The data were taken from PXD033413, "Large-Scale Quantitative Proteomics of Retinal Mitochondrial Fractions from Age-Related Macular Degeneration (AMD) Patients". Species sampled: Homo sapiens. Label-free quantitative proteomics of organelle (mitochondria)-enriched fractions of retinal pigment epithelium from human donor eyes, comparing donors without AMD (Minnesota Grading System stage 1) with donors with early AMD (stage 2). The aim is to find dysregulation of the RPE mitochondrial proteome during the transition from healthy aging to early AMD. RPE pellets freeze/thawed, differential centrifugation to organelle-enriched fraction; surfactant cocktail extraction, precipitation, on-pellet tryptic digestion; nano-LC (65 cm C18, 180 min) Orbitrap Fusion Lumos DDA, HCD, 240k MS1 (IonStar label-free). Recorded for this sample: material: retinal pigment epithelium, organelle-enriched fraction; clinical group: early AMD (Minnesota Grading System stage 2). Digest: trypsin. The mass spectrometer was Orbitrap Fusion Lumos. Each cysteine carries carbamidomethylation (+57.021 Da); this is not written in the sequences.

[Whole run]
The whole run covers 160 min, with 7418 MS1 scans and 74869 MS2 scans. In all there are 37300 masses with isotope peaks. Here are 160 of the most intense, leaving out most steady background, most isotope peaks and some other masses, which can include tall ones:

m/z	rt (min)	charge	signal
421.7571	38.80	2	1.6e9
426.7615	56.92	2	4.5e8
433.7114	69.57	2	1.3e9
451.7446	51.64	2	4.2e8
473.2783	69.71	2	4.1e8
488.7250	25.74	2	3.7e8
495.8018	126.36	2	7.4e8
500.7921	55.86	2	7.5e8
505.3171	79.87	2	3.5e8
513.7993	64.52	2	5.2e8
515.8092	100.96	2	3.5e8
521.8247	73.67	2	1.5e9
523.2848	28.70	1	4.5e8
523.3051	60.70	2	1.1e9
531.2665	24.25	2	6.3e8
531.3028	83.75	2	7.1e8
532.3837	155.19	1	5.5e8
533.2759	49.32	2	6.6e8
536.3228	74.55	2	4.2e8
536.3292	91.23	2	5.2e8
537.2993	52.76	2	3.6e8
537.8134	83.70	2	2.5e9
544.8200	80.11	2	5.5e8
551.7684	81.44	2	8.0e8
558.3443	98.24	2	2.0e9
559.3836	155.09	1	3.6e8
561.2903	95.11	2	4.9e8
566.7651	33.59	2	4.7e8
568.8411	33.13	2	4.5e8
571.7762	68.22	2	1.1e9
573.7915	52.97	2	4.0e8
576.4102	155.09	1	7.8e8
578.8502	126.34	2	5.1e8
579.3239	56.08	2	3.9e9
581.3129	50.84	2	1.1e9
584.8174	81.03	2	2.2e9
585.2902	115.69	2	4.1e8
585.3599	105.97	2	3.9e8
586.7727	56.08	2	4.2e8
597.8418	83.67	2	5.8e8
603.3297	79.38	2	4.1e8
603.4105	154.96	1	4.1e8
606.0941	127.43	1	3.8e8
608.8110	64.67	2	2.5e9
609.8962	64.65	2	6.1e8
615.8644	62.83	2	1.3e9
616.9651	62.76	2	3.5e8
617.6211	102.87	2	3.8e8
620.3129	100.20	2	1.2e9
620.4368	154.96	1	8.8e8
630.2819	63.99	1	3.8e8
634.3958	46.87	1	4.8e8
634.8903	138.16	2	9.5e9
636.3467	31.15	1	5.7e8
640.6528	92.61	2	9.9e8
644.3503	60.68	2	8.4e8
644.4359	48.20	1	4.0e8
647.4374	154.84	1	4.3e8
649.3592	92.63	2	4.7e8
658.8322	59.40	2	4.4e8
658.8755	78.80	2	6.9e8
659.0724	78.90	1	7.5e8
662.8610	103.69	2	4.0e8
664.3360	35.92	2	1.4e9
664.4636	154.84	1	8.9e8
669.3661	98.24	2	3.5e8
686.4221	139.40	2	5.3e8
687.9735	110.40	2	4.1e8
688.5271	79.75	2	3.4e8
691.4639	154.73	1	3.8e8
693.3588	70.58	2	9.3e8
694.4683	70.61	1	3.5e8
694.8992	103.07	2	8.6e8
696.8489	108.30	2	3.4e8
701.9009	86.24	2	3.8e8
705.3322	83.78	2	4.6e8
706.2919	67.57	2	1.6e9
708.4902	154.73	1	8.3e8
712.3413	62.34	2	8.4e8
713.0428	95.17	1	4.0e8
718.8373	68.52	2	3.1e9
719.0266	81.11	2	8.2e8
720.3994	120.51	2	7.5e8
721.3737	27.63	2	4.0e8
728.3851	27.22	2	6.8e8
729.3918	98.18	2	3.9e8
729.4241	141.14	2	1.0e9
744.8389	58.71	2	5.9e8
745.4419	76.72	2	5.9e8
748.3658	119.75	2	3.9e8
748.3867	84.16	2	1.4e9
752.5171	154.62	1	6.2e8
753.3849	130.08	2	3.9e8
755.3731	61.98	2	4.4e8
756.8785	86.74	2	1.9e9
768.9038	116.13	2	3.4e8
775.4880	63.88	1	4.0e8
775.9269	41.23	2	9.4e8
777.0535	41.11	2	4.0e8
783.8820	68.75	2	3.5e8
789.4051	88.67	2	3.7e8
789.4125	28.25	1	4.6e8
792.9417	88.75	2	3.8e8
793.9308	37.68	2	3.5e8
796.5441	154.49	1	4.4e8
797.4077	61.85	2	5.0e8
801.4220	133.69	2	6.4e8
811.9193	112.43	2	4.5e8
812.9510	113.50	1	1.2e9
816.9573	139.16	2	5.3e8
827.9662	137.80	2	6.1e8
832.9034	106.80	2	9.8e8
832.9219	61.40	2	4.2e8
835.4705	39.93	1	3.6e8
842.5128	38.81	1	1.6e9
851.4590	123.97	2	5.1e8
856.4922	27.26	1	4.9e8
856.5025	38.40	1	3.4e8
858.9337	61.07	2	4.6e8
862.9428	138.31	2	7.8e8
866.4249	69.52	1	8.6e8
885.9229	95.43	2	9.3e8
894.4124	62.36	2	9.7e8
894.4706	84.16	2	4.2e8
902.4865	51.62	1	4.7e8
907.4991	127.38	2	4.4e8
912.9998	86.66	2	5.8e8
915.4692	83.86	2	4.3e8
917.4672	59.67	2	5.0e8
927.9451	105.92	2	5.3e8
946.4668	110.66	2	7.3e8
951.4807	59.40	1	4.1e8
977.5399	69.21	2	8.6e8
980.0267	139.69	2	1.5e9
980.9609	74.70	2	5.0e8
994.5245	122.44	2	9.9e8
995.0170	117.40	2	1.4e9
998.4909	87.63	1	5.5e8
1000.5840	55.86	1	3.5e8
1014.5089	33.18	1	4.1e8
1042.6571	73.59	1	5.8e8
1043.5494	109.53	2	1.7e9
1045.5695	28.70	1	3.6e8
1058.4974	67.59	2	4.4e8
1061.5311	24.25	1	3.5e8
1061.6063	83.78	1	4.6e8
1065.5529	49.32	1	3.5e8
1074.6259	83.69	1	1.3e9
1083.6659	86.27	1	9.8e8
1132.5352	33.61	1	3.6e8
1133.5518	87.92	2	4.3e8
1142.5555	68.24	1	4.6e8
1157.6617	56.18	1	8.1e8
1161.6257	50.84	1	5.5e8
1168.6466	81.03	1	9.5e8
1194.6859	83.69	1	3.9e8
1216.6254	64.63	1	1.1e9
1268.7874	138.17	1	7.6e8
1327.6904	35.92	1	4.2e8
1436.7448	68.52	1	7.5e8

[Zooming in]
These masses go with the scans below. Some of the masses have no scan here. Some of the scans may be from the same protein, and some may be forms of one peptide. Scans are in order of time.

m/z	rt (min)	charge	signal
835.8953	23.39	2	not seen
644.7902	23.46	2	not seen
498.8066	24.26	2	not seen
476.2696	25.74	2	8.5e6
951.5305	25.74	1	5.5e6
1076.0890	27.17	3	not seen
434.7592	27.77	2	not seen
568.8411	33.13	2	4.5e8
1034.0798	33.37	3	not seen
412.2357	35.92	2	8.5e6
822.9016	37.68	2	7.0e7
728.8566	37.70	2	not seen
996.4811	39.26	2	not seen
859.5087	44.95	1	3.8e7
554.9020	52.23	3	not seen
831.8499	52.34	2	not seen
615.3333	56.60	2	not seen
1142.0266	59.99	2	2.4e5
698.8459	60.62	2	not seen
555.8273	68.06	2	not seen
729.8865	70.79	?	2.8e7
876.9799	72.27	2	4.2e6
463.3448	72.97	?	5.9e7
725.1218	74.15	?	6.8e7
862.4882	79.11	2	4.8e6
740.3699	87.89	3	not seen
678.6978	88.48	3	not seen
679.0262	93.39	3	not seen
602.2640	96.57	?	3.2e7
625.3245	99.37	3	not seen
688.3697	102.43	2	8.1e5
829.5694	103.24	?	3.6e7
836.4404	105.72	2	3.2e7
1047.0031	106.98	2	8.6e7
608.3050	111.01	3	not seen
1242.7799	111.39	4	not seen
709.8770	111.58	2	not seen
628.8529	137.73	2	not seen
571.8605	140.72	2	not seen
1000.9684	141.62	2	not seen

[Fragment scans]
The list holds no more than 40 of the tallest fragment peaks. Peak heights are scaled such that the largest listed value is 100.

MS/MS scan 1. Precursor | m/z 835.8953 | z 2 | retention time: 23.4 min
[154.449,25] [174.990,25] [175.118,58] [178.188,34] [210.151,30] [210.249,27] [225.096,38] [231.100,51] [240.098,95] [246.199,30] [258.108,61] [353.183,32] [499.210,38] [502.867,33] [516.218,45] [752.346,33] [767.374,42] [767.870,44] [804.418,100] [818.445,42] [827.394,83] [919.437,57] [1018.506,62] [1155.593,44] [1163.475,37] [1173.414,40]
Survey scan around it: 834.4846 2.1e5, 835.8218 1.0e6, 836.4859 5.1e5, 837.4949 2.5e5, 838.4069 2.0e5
Suggested sequence: HSQYHVDGSLEKDR - confident
Protein: Serine/threonine-protein phosphatase PGAM5, mitochondrial (PGAM5, Q96HS1)
Peak labels:
175.118  y1
225.096  b2
516.218  b4
752.346  b6
767.374  y13(2+)
767.870  y13(2+) 13C
804.418  y7
827.394  parent-NH3(2+)
919.437  y8
1018.506  y9
1155.593  y10

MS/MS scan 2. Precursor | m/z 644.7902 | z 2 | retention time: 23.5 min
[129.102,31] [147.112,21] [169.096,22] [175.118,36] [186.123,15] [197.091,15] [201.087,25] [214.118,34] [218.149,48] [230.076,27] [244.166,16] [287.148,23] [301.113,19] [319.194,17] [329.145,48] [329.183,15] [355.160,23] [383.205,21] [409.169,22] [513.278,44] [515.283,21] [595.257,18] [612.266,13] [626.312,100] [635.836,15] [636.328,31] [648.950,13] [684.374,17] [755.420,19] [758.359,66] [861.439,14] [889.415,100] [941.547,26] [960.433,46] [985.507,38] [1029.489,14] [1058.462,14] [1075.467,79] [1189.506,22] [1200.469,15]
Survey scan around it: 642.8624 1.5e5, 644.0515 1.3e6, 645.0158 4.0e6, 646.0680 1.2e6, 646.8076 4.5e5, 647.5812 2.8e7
Suggested sequence: VNDAMNMGHTAK - confident
Protein: Ubiquinone biosynthesis protein COQ9, mitochondrial (COQ9, O75208)
Peak labels:
129.102  y1-H2O
147.112  y1
186.123  a2
197.091  b2-NH3
214.118  b2
218.149  y2
230.076  int ND
301.113  int NDA
319.194  y3
329.145  b3
513.278  y5
595.257  y11(2+)
626.312  y6-H2O
758.359  y7
960.433  y9
1075.467  y10
1189.506  y11

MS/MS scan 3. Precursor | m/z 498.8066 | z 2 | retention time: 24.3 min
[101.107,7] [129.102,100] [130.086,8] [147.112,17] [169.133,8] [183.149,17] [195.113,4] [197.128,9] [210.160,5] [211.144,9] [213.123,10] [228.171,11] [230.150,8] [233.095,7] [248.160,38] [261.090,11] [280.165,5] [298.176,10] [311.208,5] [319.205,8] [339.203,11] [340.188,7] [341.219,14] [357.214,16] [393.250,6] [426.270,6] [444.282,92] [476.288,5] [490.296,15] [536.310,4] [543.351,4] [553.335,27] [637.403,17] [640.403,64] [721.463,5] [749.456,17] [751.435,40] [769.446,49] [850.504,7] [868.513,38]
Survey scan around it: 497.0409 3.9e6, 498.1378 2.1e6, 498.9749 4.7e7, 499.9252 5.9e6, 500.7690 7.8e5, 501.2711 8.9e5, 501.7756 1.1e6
Suggested sequence: KVEPVPVTK - confident
Protein: Kinectin (KTN1, Q86UP2)
Peak labels:
101.107  a1
129.102  y1-H2O
130.086  y1-NH3
147.112  y1
169.133  int PV-CO
197.128  int PV
210.160  b2-H2O
211.144  b2-NH3
228.171  b2
230.150  y2-H2O
248.160  y2
280.165  int PVT-H2O
298.176  int PVT
339.203  b3-H2O
340.188  b3-NH3
357.214  b3
393.250  int PVPV
426.270  y4-H2O
444.282  y4
490.296  parent-NH3(2+)
536.310  b5-NH3
543.351  y5
553.335  b5
640.403  y6
721.463  a7
749.456  b7
751.435  y7-H2O
769.446  y7
850.504  b8
868.513  y8

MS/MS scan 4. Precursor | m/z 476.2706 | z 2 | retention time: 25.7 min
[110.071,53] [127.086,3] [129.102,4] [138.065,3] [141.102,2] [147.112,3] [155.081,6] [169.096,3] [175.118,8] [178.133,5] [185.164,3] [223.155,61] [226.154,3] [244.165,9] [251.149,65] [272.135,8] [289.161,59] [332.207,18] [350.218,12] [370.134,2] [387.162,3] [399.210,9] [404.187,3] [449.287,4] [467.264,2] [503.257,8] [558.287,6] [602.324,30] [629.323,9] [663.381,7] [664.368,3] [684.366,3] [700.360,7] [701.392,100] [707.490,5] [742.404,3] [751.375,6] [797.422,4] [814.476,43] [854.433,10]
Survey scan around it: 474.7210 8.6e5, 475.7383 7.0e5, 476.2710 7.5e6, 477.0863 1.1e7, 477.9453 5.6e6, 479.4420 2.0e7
Suggested sequence: HLVVVDNR - confident
Protein: H(+)/Cl(-) exchange transporter 7 (CLCN7, P51798)
Peak labels:
110.071  immonium H
175.118  y1
223.155  a2
251.149  b2
272.135  y2-NH3
289.161  y2
332.207  b3-H2O
350.218  b3
387.162  y3-NH3
404.187  y3
449.287  b4
467.264  parent-H2O(2+)
503.257  y4
602.324  y5
663.381  b6
684.366  y6-NH3
701.392  y6
814.476  y7

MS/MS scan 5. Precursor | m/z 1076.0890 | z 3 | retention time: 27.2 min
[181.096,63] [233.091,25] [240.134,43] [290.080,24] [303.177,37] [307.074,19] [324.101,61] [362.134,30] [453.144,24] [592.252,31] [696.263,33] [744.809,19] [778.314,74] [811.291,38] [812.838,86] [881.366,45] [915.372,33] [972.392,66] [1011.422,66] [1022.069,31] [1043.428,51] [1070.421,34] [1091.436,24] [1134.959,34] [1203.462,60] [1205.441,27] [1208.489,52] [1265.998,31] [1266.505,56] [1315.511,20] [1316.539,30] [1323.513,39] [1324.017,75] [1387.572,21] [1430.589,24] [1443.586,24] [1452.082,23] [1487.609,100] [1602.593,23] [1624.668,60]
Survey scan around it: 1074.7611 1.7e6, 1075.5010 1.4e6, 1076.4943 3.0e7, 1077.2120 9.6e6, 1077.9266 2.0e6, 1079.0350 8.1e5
Suggested sequence: YCEKDDFSCPYHHGNLCAGHGECEAGR - confident
Protein: Integrin beta-8 (ITGB8, P26012)
Peak labels:
290.080  int CE
303.177  y3
324.101  b2
453.144  b3
592.252  y5
696.263  b5
778.314  y7
811.291  b6
812.838  y15(2+)
881.366  y16(2+)
915.372  y8
972.392  y9
1011.422  y18(2+)
1043.428  y10
1070.421  parent-NH3(3+)
1091.436  y19(2+)
1134.959  y20(2+)
1203.462  y11
1208.489  y21(2+)
1265.998  y22(2+)
1266.505  y22(2+) 13C
1316.539  y12
1323.513  y23(2+)
1324.017  y23(2+) 13C
1387.572  y24(2+)
1430.589  y13
1452.082  y25(2+)
1487.609  y14
1602.593  b12
1624.668  y15

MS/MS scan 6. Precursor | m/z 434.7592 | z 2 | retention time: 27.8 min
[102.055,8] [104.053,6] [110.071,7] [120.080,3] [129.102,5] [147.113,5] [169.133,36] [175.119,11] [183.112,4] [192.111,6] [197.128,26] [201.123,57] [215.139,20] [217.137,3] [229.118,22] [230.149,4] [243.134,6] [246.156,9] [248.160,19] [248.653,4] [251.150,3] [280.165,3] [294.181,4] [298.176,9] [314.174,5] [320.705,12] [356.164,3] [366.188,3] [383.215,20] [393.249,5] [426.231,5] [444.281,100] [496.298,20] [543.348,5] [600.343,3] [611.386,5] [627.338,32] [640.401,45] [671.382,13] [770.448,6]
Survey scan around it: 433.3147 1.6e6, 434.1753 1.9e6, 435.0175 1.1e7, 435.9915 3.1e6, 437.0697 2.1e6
Relative to scan 3, the neutral mass is about 128.09 Da lighter. Recurring here: scan 3's y1, y2, y4, y5 and y6. Moved by the same mass: that scan's b3 to 229.118 (b2 here).
Suggested sequence: VEPVPVTK - confident
Protein: Kinectin (KTN1, Q86UP2)
Peak labels:
102.055  immonium E
129.102  y1-H2O
147.113  y1
169.133  int PV-CO
197.128  int PV
201.123  a2
229.118  b2
230.149  y2-H2O
248.160  y2
294.181  int PVP
298.176  a3
320.705  y6(2+)
393.249  int PVPV
444.281  y4
543.348  y5
640.401  y6

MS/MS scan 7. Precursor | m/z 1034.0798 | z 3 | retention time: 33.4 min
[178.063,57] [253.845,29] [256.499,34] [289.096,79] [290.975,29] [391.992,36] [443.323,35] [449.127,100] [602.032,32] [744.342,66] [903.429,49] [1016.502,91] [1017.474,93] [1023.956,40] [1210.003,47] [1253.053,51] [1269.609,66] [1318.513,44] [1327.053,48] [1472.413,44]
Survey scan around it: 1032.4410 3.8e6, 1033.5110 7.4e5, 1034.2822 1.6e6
Suggested sequence: CQCFSGWEGDRCQCPSAAAQHCVNSK - possible
Protein: Integrin beta-8 (ITGB8, P26012), if the peptide is right
Peak labels:
289.096  b2
449.127  b3
744.342  y6
1269.609  y12
1318.513  b22-H2O(2+)

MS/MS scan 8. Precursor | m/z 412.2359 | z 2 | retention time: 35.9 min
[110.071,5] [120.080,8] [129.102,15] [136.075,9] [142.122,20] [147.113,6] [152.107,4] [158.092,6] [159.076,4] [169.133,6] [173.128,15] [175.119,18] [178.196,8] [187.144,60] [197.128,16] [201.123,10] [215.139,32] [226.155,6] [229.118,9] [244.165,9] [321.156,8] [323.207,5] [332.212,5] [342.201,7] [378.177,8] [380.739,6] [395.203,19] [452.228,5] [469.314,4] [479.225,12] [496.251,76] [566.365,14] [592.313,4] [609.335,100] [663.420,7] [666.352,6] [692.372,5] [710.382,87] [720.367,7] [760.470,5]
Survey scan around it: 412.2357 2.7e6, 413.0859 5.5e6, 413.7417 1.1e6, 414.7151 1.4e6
Suggested sequence: ITITGYR - confident
Protein: BOS complex subunit NOMO2 (NOMO2, Q5JPE7) (or a close relative)
Peak labels:
136.075  immonium Y
158.092  y1-NH3
159.076  int TG
175.119  y1
187.144  a2
197.128  b2-H2O
215.139  b2
321.156  y2-NH3
378.177  y3-NH3
395.203  y3
479.225  y4-NH3
496.251  y4
592.313  y5-NH3
609.335  y5
692.372  y6-H2O
710.382  y6

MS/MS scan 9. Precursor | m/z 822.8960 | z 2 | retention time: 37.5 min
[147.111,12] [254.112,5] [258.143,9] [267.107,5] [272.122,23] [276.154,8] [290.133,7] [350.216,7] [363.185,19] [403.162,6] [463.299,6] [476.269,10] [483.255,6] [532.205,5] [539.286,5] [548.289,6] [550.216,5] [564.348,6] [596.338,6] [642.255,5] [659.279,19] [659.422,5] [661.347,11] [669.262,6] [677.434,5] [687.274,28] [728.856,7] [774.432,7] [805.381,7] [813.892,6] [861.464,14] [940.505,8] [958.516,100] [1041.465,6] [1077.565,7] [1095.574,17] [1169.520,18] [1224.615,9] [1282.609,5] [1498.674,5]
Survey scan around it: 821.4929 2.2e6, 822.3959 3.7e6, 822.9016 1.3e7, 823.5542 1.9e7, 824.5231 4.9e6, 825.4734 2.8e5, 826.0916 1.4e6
Suggested sequence: STTMEHPSLGQLSEK - confident
Protein: Integrin beta-8 (ITGB8, P26012)
Peak labels:
147.111  y1
258.143  y2-H2O
267.107  int EH
272.122  b3-H2O
276.154  y2
290.133  b3
363.185  y3
403.162  b4-H2O
476.269  y4
483.255  int PSLGQ
532.205  b5-H2O
539.286  y10-H2O(2+)
548.289  y10(2+)
550.216  b5
596.338  int PSLGQL
659.279  a6
661.347  y6
669.262  b6-H2O
687.274  b6
728.856  y13(2+)
774.432  y7
813.892  parent-H2O(2+)
861.464  y8
940.505  y9-H2O
958.516  y9
1041.465  b10
1077.565  y10-H2O
1095.574  y10
1169.520  b11
1224.615  y11
1282.609  b12
1498.674  b14

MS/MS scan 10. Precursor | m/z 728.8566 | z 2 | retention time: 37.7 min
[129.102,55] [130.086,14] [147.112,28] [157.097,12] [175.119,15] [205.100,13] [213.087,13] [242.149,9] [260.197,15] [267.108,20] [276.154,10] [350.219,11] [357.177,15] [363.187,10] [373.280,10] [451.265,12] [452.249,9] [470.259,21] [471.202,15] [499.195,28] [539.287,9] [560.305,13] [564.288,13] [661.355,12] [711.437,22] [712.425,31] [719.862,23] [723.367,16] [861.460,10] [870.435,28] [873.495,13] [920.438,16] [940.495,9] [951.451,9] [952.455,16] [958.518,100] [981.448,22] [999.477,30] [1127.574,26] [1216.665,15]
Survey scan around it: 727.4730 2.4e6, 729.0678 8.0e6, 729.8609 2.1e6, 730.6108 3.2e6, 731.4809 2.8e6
Compared with scan 9, this peptide measures about 188.08 Da lighter. Shared peaks include scan 9's y1, y2, y3, y6, y8 and y9. Shifted by that mass: that scan's b6 to 499.195 (b4 here), b11 to 981.448 (b9 here).
Suggested sequence: TMEHPSLGQLSEK - confident
Protein: Integrin beta-8 (ITGB8, P26012)
Peak labels:
129.102  y1-H2O
130.086  y1-NH3
147.112  y1
205.100  a2
276.154  y2
363.187  y3
471.202  a4
499.195  b4
539.287  y10-H2O(2+)
661.355  y6
861.460  y8
958.518  y9
981.448  b9

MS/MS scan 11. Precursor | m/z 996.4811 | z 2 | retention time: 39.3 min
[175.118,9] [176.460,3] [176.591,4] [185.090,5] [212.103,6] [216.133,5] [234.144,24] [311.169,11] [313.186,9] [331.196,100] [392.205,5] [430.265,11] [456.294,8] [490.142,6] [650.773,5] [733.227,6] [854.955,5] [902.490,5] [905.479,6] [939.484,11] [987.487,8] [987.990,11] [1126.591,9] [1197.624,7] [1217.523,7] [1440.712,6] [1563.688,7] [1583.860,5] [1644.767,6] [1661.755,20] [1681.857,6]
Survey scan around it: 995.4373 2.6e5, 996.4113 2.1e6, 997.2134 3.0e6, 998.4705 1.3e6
Suggested sequence: N(deam)GSDDQDKKVETLMVPSK - probable
Protein: Kinectin (KTN1, Q86UP2)
Peak labels:
185.090  int PS
216.133  y2-H2O
234.144  y2
313.186  y3-H2O
331.196  y3
430.265  y4
490.142  b5
733.227  b7
1217.523  b11
1661.755  b15

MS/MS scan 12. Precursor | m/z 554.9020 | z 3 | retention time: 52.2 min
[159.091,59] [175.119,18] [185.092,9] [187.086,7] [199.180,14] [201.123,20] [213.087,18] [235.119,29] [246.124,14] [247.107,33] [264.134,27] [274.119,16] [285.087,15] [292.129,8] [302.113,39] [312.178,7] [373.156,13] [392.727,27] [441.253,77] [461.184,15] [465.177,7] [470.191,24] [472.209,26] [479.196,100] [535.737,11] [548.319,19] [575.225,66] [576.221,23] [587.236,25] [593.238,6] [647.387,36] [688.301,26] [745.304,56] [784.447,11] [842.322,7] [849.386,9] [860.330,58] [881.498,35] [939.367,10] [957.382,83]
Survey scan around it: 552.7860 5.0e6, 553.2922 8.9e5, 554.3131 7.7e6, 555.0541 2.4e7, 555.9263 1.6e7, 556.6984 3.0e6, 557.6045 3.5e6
Suggested sequence: QYWDIPDGTDCHR - confident
Protein: NADH dehydrogenase [ubiquinone] 1 alpha subcomplex subunit 11 (NDUFA11, Q86Y39)
Peak labels:
159.091  immonium W
175.119  y1
185.092  int PD-CO
213.087  int PD
264.134  a2
274.119  b2-H2O
292.129  b2
302.113  int WD
312.178  y2
373.156  y6(2+)
461.184  b3-NH3
465.177  int YWD
470.191  y8-H2O(2+)
472.209  y3
479.196  y8(2+)
535.737  y9(2+)
575.225  b4-H2O
587.236  y4
593.238  b4
745.304  y6
842.322  y7-H2O
860.330  y7
939.367  y8-H2O
957.382  y8

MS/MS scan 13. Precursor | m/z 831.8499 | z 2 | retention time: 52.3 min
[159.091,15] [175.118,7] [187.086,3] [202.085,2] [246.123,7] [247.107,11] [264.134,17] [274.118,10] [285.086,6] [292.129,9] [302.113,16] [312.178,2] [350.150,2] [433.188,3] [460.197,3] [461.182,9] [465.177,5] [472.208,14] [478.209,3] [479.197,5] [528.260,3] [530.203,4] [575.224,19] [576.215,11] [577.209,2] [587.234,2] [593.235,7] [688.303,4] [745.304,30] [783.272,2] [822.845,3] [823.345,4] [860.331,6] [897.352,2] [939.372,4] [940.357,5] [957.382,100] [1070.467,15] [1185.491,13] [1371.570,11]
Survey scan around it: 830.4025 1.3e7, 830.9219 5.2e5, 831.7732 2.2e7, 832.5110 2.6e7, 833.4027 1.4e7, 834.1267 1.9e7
Same neutral mass as scan 12, in a different charge state and at about the same time. Shared peaks include that scan's y1, y2, y3, y4, y6, y7, y8 and y8(2+).
Suggested sequence: QYWDIPDGTDCHR - confident
Protein: NADH dehydrogenase [ubiquinone] 1 alpha subcomplex subunit 11 (NDUFA11, Q86Y39)
Peak labels:
159.091  immonium W
175.118  y1
264.134  a2
274.118  b2-H2O
292.129  b2
302.113  int WD
312.178  y2
350.150  int YW
460.197  b3-H2O
461.182  b3-NH3
465.177  int YWD
472.208  y3
478.209  b3
479.197  y8(2+)
575.224  b4-H2O
587.234  y4
593.235  b4
688.303  b5-H2O
745.304  y6
822.845  parent-H2O(2+)
823.345  parent-NH3(2+)
860.331  y7
939.372  y8-H2O
940.357  y8-NH3
957.382  y8
1070.467  y9
1185.491  y10
1371.570  y11

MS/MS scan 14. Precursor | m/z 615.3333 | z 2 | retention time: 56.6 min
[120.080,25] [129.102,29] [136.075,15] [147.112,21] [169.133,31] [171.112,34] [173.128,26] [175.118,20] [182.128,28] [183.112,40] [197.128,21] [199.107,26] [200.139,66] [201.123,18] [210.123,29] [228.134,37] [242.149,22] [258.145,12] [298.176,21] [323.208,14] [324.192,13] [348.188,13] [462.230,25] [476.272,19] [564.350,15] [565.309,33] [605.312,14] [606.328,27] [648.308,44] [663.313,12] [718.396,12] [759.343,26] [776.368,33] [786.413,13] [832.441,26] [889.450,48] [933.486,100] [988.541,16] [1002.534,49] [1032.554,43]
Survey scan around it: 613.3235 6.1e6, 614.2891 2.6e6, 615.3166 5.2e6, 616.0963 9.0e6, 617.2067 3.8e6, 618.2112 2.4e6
Suggested sequence: QVILQWNSNK - confident
Protein: Integrin beta-8 (ITGB8, P26012)
Peak labels:
129.102  y1-H2O
147.112  y1
200.139  a2
210.123  b2-H2O
228.134  b2
242.149  int LQ
323.208  b3-H2O
324.192  b3-NH3
348.188  y3
462.230  y4
564.350  b5-H2O
606.328  parent-H2O(2+)
648.308  y5
759.343  y6-NH3
776.368  y6
889.450  y7
1002.534  y8

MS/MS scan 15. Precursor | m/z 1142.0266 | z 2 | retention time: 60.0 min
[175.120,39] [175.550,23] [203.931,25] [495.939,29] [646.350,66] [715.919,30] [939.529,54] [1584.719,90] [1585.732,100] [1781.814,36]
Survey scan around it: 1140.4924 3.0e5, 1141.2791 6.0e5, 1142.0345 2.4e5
Suggested sequence: CAGVNPVPCNCNPPVPTVSSR as its M+1 isotope - possible
Protein: Protein FAM161A (FAM161A, Q3B820), if the peptide is right
Peak labels:
175.120  y1
646.350  y6
939.529  y9
1584.719  y14
1585.732  y14 13C

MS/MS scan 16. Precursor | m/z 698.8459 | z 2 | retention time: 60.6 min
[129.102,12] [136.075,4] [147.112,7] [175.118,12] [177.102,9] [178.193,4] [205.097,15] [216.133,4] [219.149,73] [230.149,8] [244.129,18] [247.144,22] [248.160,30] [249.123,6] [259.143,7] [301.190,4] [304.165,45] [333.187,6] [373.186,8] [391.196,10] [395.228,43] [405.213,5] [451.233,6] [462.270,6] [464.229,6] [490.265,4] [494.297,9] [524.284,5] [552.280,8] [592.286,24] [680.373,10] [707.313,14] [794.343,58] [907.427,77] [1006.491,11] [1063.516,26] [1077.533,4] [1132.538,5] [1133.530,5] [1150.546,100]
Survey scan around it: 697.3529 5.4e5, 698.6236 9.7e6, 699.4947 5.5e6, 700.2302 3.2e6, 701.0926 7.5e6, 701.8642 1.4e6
Suggested sequence: FVSGVLSDQMSAR - confident
Protein: Glucose-6-phosphate exchanger SLC37A4 (SLC37A4, O43826)
Peak labels:
175.118  y1
219.149  a2
244.129  int VSG
247.144  b2
333.187  y3
373.186  b4-H2O
391.196  b4
462.270  a5
464.229  y4
490.265  b5
592.286  y5
707.313  y6
794.343  y7
907.427  y8
1006.491  y9
1063.516  y10
1132.538  y11-H2O
1133.530  b11-H2O
1150.546  y11

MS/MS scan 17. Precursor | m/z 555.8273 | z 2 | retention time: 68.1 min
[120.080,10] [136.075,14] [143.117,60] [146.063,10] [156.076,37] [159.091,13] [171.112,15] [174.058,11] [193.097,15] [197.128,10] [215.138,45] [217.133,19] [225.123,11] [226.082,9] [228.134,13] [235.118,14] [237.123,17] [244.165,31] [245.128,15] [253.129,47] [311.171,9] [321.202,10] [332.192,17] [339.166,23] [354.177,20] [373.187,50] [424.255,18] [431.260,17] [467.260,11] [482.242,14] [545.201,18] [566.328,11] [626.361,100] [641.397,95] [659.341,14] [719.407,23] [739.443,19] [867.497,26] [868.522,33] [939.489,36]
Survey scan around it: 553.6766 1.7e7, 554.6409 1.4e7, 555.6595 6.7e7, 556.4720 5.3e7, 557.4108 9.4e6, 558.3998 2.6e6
Suggested sequence: ELGGIPIVANK - probable
Protein: Armadillo repeat-containing protein 10 (ARMC10, Q8N2F6)
Peak labels:
215.138  a2
225.123  b2-H2O
228.134  int LGG
321.202  y6(2+)
332.192  y3
339.166  b4-H2O
431.260  y4
641.397  y6
868.522  y9

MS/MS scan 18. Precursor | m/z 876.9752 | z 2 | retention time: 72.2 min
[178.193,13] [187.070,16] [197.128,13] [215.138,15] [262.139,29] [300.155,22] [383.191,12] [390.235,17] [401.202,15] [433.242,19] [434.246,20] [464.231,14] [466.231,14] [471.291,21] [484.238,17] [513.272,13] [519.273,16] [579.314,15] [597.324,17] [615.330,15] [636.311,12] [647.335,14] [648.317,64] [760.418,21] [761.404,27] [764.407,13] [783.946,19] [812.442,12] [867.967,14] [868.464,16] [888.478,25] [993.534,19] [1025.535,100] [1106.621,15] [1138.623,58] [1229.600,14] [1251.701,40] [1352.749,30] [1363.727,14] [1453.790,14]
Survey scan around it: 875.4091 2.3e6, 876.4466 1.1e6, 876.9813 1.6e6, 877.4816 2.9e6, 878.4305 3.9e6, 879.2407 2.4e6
Suggested sequence: GELTTLIHQLQEKDK - confident
Protein: Kinectin (KTN1, Q86UP2)
Peak labels:
187.070  b2
197.128  int LT-H2O
215.138  int LT
262.139  y2
300.155  b3
383.191  b4-H2O
390.235  y3
401.202  b4
433.242  b8(2+)
484.238  b5-H2O
513.272  y8(2+)
519.273  y4
597.324  b6-H2O
615.330  b6
647.335  y5
760.418  y6
783.946  y13(2+)
867.967  parent-H2O(2+)
868.464  parent-NH3(2+)
888.478  y7
993.534  b9
1025.535  y8
1106.621  b10
1138.623  y9
1251.701  y10
1352.749  y11
1363.727  b12
1453.790  y12

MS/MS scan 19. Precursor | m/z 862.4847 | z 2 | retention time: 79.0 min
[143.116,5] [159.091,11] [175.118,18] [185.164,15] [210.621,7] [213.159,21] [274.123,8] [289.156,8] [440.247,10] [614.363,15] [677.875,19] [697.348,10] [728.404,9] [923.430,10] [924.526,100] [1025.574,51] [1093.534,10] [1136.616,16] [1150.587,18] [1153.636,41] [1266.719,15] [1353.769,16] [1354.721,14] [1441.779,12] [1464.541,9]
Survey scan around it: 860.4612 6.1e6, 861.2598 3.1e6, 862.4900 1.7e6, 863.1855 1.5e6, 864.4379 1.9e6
Suggested sequence: LVASSLQTPVNPITGAR - confident
Protein: Protein FAM161A (FAM161A, Q3B820)
Peak labels:
175.118  y1
185.164  a2
213.159  b2
440.247  b5-H2O
614.363  y6
728.404  y7
924.526  y9
1025.574  y10
1136.616  y11-NH3
1153.636  y11
1266.719  y12

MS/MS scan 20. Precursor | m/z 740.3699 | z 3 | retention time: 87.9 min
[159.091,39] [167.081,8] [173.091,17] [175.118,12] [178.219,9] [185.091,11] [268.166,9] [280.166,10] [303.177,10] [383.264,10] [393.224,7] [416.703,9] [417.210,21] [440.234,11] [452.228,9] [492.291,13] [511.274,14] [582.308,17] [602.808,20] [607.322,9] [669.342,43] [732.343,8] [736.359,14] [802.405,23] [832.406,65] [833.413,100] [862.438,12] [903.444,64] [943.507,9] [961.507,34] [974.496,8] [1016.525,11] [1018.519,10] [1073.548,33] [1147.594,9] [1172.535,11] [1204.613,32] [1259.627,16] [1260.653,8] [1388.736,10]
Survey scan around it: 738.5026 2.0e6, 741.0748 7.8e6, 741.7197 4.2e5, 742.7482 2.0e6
Suggested sequence: HGLLLFMMAGMTVSMYLFR as its M+1 isotope - unlikely or VEEGEKEFHVRNPQVHQR as its M+1 isotope - unlikely
More than one sequence is compatible with the scan.
Protein: Glucose-6-phosphate exchanger SLC37A4 (SLC37A4, O43826), if the peptide is right
Peak labels (top candidate):
175.118  y1
602.808  y10(2+)
736.359  b14-H2O(2+)
943.507  b8
1016.525  y8

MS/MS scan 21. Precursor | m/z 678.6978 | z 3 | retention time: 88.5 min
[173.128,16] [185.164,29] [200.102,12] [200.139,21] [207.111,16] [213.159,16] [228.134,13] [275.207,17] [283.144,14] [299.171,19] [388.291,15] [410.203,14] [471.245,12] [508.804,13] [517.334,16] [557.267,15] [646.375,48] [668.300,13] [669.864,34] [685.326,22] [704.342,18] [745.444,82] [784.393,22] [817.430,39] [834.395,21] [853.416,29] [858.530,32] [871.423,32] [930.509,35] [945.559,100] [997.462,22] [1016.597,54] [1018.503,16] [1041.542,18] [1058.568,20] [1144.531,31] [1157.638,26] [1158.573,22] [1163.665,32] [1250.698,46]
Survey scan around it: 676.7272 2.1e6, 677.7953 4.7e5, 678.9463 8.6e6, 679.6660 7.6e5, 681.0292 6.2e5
Suggested sequence: AKQNDQVSFASLVEELKK - confident
Protein: Kinectin (KTN1, Q86UP2)
Peak labels:
185.164  int LV-CO
200.139  b2
213.159  int LV
228.134  int QV
275.207  y2
388.291  y3
471.245  int LVEE
508.804  y9(2+)
517.334  y4
557.267  b5
646.375  y5
668.300  b6-NH3
685.326  b6
745.444  y6
784.393  b7
853.416  b8-H2O
858.530  y7
871.423  b8
945.559  y8
1016.597  y9
1163.665  y10
1250.698  y11
Probably co-isolated: QAVQILDELAEK, 2+, precursor 678.87. Ions: b2 200.102, b3 299.171, y6 704.342, y7 817.430, y8 930.509, y9 1058.568, y10 1157.638

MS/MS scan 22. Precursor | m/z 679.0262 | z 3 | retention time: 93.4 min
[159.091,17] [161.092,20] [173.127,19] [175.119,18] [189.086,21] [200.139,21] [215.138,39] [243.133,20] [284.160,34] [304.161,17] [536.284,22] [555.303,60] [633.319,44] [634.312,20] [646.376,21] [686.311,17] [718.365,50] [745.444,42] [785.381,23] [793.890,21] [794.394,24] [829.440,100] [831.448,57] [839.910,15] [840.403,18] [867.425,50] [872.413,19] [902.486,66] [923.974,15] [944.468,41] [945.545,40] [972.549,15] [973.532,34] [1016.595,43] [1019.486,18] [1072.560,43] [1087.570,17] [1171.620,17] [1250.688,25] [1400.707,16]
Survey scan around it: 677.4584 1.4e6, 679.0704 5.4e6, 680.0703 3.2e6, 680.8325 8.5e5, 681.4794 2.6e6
Relative to scan 21, this peptide measures about 0.99 Da heavier. The peaks in common include that scan's b2, y5, y6, y8, y9 and y11. Shifted by that mass: that scan's b6 to 686.311, b7 to 785.381, b8 to 872.413.
Suggested sequence: AKQN(deam)DQVSFASLVEELKK - likely or AKQNDQ(deam)VSFASLVEELKK - unlikely or AKQ(deam)NDQVSFASLVEELKK - unlikely
These differ only in where the modification sits.
Protein: Kinectin (KTN1, Q86UP2)
Peak labels (top candidate):
200.139  b2
646.376  y5
686.311  b6
745.444  y6
785.381  b7
872.413  b8
945.545  y8
973.532  y17-H2O(2+)
1016.595  y9
1019.486  b9
1250.688  y11

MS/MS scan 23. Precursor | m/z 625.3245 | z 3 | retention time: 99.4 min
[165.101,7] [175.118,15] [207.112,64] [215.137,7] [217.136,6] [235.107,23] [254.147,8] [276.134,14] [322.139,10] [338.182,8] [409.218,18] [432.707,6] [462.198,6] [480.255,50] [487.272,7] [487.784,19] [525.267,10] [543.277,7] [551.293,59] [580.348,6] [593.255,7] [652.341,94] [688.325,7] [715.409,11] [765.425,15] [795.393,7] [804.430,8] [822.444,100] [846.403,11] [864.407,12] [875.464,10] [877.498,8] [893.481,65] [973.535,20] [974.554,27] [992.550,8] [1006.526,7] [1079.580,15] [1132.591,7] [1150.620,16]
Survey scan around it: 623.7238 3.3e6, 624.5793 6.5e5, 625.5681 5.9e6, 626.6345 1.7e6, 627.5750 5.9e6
Suggested sequence: AYSTTSIASVAGLTAAAYR - confident
Protein: NADH dehydrogenase [ubiquinone] 1 alpha subcomplex subunit 11 (NDUFA11, Q86Y39)
Peak labels:
175.118  y1
207.112  a2
215.137  int LT
235.107  b2
322.139  b3
338.182  y2
409.218  y3
480.255  y4
551.293  y5
593.255  b6-H2O
652.341  y6
765.425  y7
795.393  b8
804.430  y8-H2O
822.444  y8
864.407  b9-H2O
875.464  y9-H2O
893.481  y9
992.550  y10
1079.580  y11
1150.620  y12

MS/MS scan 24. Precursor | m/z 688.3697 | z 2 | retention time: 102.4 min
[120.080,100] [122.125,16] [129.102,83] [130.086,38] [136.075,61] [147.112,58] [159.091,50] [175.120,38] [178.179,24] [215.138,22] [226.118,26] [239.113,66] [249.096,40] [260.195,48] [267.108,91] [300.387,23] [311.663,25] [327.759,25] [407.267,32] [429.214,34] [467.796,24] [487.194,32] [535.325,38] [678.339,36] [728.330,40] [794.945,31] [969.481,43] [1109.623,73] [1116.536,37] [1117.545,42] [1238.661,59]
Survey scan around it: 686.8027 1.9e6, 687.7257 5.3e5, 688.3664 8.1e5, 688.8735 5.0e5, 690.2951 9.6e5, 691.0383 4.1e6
Suggested sequence: HEGYLGAIGAFLK - confident
Protein: 4'-phosphopantetheine phosphatase (PANK4, Q9NVE7)
Peak labels:
120.080  immonium F
129.102  y1-H2O
130.086  y1-NH3
136.075  immonium Y
147.112  y1
239.113  a2
249.096  b2-H2O
260.195  y2
267.108  b2
407.267  y3
487.194  b4
535.325  y5
728.330  b7
969.481  b10
1109.623  y11
1116.536  b11
1117.545  b11 13C
1238.661  y12

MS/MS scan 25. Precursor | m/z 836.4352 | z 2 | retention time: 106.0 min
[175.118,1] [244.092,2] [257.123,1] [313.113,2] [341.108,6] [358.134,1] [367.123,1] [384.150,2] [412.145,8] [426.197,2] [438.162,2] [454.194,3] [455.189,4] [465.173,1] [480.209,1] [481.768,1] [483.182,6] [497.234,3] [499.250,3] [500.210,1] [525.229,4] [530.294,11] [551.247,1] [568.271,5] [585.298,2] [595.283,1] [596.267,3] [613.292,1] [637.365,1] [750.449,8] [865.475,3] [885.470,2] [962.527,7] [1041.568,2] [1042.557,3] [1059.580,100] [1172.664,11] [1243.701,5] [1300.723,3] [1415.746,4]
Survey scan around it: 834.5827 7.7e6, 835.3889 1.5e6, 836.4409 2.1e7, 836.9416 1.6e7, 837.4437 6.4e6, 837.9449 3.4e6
Suggested sequence: AANN(deam)GALPPDLSYIVR - confident
Protein: Cytochrome c1, heme protein, mitochondrial (CYC1, P08574)
Peak labels:
175.118  y1
244.092  int N(deam)GA
257.123  b3
358.134  int ANN(deam)G
412.145  b5-NH3
481.768  y8(2+)
483.182  b6-NH3
500.210  b6
530.294  y9(2+)
585.298  a7
595.283  b7-H2O
596.267  b7-NH3
613.292  b7
637.365  y5
750.449  y6
865.475  y7
962.527  y8
1041.568  y9-H2O
1042.557  y9-NH3
1059.580  y9
1172.664  y10
1243.701  y11
1300.723  y12
1415.746  y13

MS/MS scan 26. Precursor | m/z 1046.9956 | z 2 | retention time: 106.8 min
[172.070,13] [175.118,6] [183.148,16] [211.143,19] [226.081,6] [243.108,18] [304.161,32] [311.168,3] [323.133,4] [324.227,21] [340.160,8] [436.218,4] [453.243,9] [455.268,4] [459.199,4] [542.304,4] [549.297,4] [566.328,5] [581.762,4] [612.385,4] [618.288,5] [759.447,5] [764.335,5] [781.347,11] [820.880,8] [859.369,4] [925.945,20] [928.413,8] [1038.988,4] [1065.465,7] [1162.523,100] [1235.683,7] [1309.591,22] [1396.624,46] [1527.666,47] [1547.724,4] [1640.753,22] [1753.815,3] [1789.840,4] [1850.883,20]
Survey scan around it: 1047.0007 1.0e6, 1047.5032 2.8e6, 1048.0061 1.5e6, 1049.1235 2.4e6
Suggested sequence: NGAPIIMSFPHFYQADER - confident
Protein: Lysosome membrane protein 2 (SCARB2, Q14108)
Peak labels:
172.070  b2
175.118  y1
183.148  int PI-CO
211.143  int PI
226.081  b3-NH3
243.108  b3
304.161  y2
323.133  b4-NH3
324.227  int PII
340.160  b4
436.218  b5-NH3
453.243  b5
455.268  int PIIM
549.297  b6-NH3
566.328  b6
581.762  y9(2+)
618.288  y5
764.335  y12(2+)
781.347  y6
820.880  y13(2+)
925.945  y15(2+)
928.413  y7
1065.465  y8
1162.523  y9
1309.591  y10
1396.624  y11
1527.666  y12
1640.753  y13
1753.815  y14
1789.840  b16
1850.883  y15

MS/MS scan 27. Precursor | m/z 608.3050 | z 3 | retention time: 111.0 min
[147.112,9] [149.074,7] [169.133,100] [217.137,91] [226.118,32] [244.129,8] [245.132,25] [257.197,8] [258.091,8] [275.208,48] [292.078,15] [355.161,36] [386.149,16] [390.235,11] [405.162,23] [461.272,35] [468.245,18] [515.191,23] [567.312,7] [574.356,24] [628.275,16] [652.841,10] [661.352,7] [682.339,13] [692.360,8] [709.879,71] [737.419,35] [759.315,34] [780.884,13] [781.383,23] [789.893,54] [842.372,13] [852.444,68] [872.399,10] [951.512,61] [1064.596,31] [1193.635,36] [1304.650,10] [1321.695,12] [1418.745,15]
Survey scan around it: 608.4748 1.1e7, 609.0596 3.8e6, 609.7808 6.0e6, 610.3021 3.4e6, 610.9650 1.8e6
Suggested sequence: LMCPQEIVDYIADKK - confident
Protein: Acyl carrier protein, mitochondrial (NDUFAB1, O14561)
Peak labels:
147.112  y1
217.137  a2
226.118  int PQ
244.129  int DK
245.132  b2
257.197  y2-H2O
258.091  int CP
275.208  y2
292.078  int MC
355.161  int PQE
386.149  int CPQ
390.235  y3
405.162  b3
461.272  y4
468.245  int PQEI
515.191  int CPQE
567.312  int PQEIV
574.356  y5
652.841  y11-NH3(2+)
661.352  y11(2+)
682.339  int PQEIVD
709.879  y12(2+)
737.419  y6
759.315  b6
780.884  y13-H2O(2+)
781.383  y13-NH3(2+)
789.893  y13(2+)
852.444  y7
872.399  b7
951.512  y8
1064.596  y9
1193.635  y10
1321.695  y11
1418.745  y12

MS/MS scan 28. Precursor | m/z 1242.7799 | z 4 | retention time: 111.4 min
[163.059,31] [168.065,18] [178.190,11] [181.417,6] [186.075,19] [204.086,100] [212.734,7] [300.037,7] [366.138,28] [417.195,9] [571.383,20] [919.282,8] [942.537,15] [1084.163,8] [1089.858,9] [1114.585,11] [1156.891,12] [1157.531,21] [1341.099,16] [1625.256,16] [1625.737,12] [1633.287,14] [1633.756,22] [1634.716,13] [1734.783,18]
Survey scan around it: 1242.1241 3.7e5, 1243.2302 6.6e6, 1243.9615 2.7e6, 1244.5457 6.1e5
Suggested sequence: not identified

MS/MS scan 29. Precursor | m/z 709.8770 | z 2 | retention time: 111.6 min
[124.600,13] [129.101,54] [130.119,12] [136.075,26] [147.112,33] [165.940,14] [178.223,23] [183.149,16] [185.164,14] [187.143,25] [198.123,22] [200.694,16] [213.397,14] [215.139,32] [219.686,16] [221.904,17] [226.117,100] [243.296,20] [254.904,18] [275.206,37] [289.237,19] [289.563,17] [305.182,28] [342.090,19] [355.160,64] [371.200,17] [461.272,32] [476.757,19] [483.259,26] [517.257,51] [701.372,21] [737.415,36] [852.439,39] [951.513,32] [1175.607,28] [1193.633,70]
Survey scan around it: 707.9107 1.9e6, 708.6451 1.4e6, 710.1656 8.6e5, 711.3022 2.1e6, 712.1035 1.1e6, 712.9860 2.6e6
Against scan 27, this peptide measures about 404.15 Da lighter. Recurring here: that scan's y1, y2, y4, y6, y7, y8 and y10. Moved by the same mass: scan 27's b6 to 355.160 (b3 here).
Suggested sequence: PQEIVDYIADKK - confident
Protein: Acyl carrier protein, mitochondrial (NDUFAB1, O14561)
Peak labels:
129.101  y1-H2O
136.075  immonium Y
147.112  y1
198.123  a2
226.117  b2
275.206  y2
355.160  b3
461.272  y4
737.415  y6
852.439  y7
951.513  y8
1193.633  y10

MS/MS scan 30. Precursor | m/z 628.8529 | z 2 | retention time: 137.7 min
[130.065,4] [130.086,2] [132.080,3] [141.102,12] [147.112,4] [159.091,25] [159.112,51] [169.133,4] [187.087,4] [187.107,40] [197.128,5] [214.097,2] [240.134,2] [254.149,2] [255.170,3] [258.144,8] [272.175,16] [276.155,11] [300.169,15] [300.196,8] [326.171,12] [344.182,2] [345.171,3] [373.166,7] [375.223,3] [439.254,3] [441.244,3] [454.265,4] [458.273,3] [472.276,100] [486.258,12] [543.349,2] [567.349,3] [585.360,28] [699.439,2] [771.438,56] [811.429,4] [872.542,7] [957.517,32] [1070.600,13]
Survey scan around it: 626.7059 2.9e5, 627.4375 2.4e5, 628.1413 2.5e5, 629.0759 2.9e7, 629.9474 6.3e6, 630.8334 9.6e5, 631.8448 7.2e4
Suggested sequence: SVLWWLPVEK - confident
Protein: Inactive C-alpha-formylglycine-generating enzyme 2 (SUMF2, Q8NBJ7)
Peak labels:
130.086  y1-NH3
147.112  y1
159.091  immonium W
159.112  a2
169.133  int PV-CO
187.107  b2
197.128  int PV
258.144  y2-H2O
272.175  int LW-CO
276.155  y2
300.169  int LW
326.171  int PVE
345.171  int WW-CO
373.166  int WW
375.223  y3
439.254  int LPVE
454.265  y4-H2O
472.276  y4
567.349  y5-H2O
585.360  y5
771.438  y6
957.517  y7
1070.600  y8

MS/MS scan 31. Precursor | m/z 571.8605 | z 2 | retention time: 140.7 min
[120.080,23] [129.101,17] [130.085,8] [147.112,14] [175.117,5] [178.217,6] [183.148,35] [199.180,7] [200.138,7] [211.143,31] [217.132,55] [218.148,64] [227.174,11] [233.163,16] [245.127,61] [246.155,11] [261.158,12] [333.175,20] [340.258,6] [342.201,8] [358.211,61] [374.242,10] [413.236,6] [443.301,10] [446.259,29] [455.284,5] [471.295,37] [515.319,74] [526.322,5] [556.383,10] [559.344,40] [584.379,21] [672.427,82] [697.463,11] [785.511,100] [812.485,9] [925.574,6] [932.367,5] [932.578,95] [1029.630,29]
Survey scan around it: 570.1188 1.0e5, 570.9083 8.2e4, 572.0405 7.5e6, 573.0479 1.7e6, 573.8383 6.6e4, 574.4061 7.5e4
Suggested sequence: LPFLLILDAK - confident
Protein: Beta,beta-carotene 15,15'-dioxygenase (BCO1, Q9HAY6)
Peak labels:
120.080  immonium F
129.101  y1-H2O
130.085  y1-NH3
147.112  y1
183.148  a2
199.180  int LL-CO
200.138  y2-H2O
211.143  b2
217.132  int PF-CO
218.148  y2
227.174  int LL
233.163  int FL-CO
245.127  int PF
261.158  int FL
333.175  y3
340.258  int LLI
342.201  int ILD
358.211  b3
374.242  int FLL
413.236  int ILDA
443.301  a4
446.259  y4
455.284  int LILD
471.295  b4
515.319  y9(2+)
556.383  a5
559.344  y5
584.379  b5
672.427  y6
697.463  b6
785.511  y7
925.574  b8
932.578  y8
1029.630  y9

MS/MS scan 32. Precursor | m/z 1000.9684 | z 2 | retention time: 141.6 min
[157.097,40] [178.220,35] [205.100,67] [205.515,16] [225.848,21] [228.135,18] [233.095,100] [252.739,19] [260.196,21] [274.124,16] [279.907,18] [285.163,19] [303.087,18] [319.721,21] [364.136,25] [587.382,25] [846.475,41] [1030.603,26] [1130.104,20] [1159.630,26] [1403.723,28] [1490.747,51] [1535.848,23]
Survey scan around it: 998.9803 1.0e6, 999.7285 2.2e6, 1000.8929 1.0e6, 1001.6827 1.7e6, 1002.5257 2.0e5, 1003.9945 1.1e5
Suggested sequence: TMMFSEDEALCVVDLLK - confident
Protein: Kinectin (KTN1, Q86UP2)
Peak labels:
205.100  a2
233.095  b2
260.196  y2
274.124  int LC
364.136  b3
587.382  y5
846.475  y7
1030.603  y9
1159.630  y10
1403.723  y12
1490.747  y13

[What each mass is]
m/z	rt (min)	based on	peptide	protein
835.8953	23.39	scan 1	HSQYHVDGSLEKDR	PGAM5
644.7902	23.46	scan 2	VNDAMNMGHTAK	COQ9
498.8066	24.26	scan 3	KVEPVPVTK	KTN1
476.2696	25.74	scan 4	HLVVVDNR	CLCN7
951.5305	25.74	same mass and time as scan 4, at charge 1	HLVVVDNR	CLCN7
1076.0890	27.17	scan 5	YCEKDDFSCPYHHGNLCAGHGECEAGR	ITGB8
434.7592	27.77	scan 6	VEPVPVTK	KTN1
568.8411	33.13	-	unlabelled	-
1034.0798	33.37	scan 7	CQCFSGWEGDRCQCPSAAAQHCVNSK (uncertain)	ITGB8, if the peptide is right
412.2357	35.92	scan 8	ITITGYR	NOMO2 (or a close relative)
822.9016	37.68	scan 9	STTMEHPSLGQLSEK	ITGB8
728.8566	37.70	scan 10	TMEHPSLGQLSEK	ITGB8
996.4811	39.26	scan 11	N(deam)GSDDQDKKVETLMVPSK	KTN1
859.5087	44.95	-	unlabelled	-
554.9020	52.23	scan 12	QYWDIPDGTDCHR	NDUFA11
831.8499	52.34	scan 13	QYWDIPDGTDCHR	NDUFA11
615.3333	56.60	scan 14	QVILQWNSNK	ITGB8
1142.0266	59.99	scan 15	CAGVNPVPCNCNPPVPTVSSR as its M+1 isotope (uncertain)	FAM161A, if the peptide is right
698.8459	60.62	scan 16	FVSGVLSDQMSAR	SLC37A4
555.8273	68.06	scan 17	ELGGIPIVANK	ARMC10
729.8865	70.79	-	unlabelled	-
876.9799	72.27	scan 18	GELTTLIHQLQEKDK	KTN1
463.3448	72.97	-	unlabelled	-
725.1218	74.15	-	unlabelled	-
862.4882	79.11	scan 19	LVASSLQTPVNPITGAR	FAM161A
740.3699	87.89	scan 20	HGLLLFMMAGMTVSMYLFR as its M+1 isotope (only a guess)	SLC37A4, if the peptide is right
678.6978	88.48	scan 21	AKQNDQVSFASLVEELKK	KTN1
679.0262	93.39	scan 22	AKQN(deam)DQVSFASLVEELKK (site uncertain)	KTN1
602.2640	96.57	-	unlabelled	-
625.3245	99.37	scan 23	AYSTTSIASVAGLTAAAYR	NDUFA11
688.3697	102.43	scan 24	HEGYLGAIGAFLK	PANK4
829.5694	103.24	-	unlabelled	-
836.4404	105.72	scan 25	AANN(deam)GALPPDLSYIVR	CYC1
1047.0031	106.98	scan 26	NGAPIIMSFPHFYQADER	SCARB2
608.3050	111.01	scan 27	LMCPQEIVDYIADKK	NDUFAB1
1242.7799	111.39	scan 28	unlabelled	-
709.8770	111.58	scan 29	PQEIVDYIADKK	NDUFAB1
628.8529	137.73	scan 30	SVLWWLPVEK	SUMF2
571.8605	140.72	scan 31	LPFLLILDAK	BCO1
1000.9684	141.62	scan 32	TMMFSEDEALCVVDLLK	KTN1

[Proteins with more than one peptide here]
- Scans 3, 6, 11, 18, 21, 22 and 32: 6 peptides of Kinectin (KTN1, Q86UP2). These scans cover residues 142-150, 172-189, 293-309, 325-339 and 784-801 of its 1357 residues.
- Scans 5, 9, 10 and 14: 4 peptides of Integrin beta-8 (ITGB8, P26012). These scans cover residues 317-331, 545-571 and 706-715 of its 769 residues. Scan 7 may belong here too.
- Scans 12, 13 and 23: 2 peptides of NADH dehydrogenase [ubiquinone] 1 alpha subcomplex subunit 11 (NDUFA11, Q86Y39). These scans cover residues 8-20 and 22-40 of its 141 residues.
- Scans 27 and 29: 2 peptides of Acyl carrier protein, mitochondrial (NDUFAB1, O14561). These scans cover residues 138-152 of its 156 residues.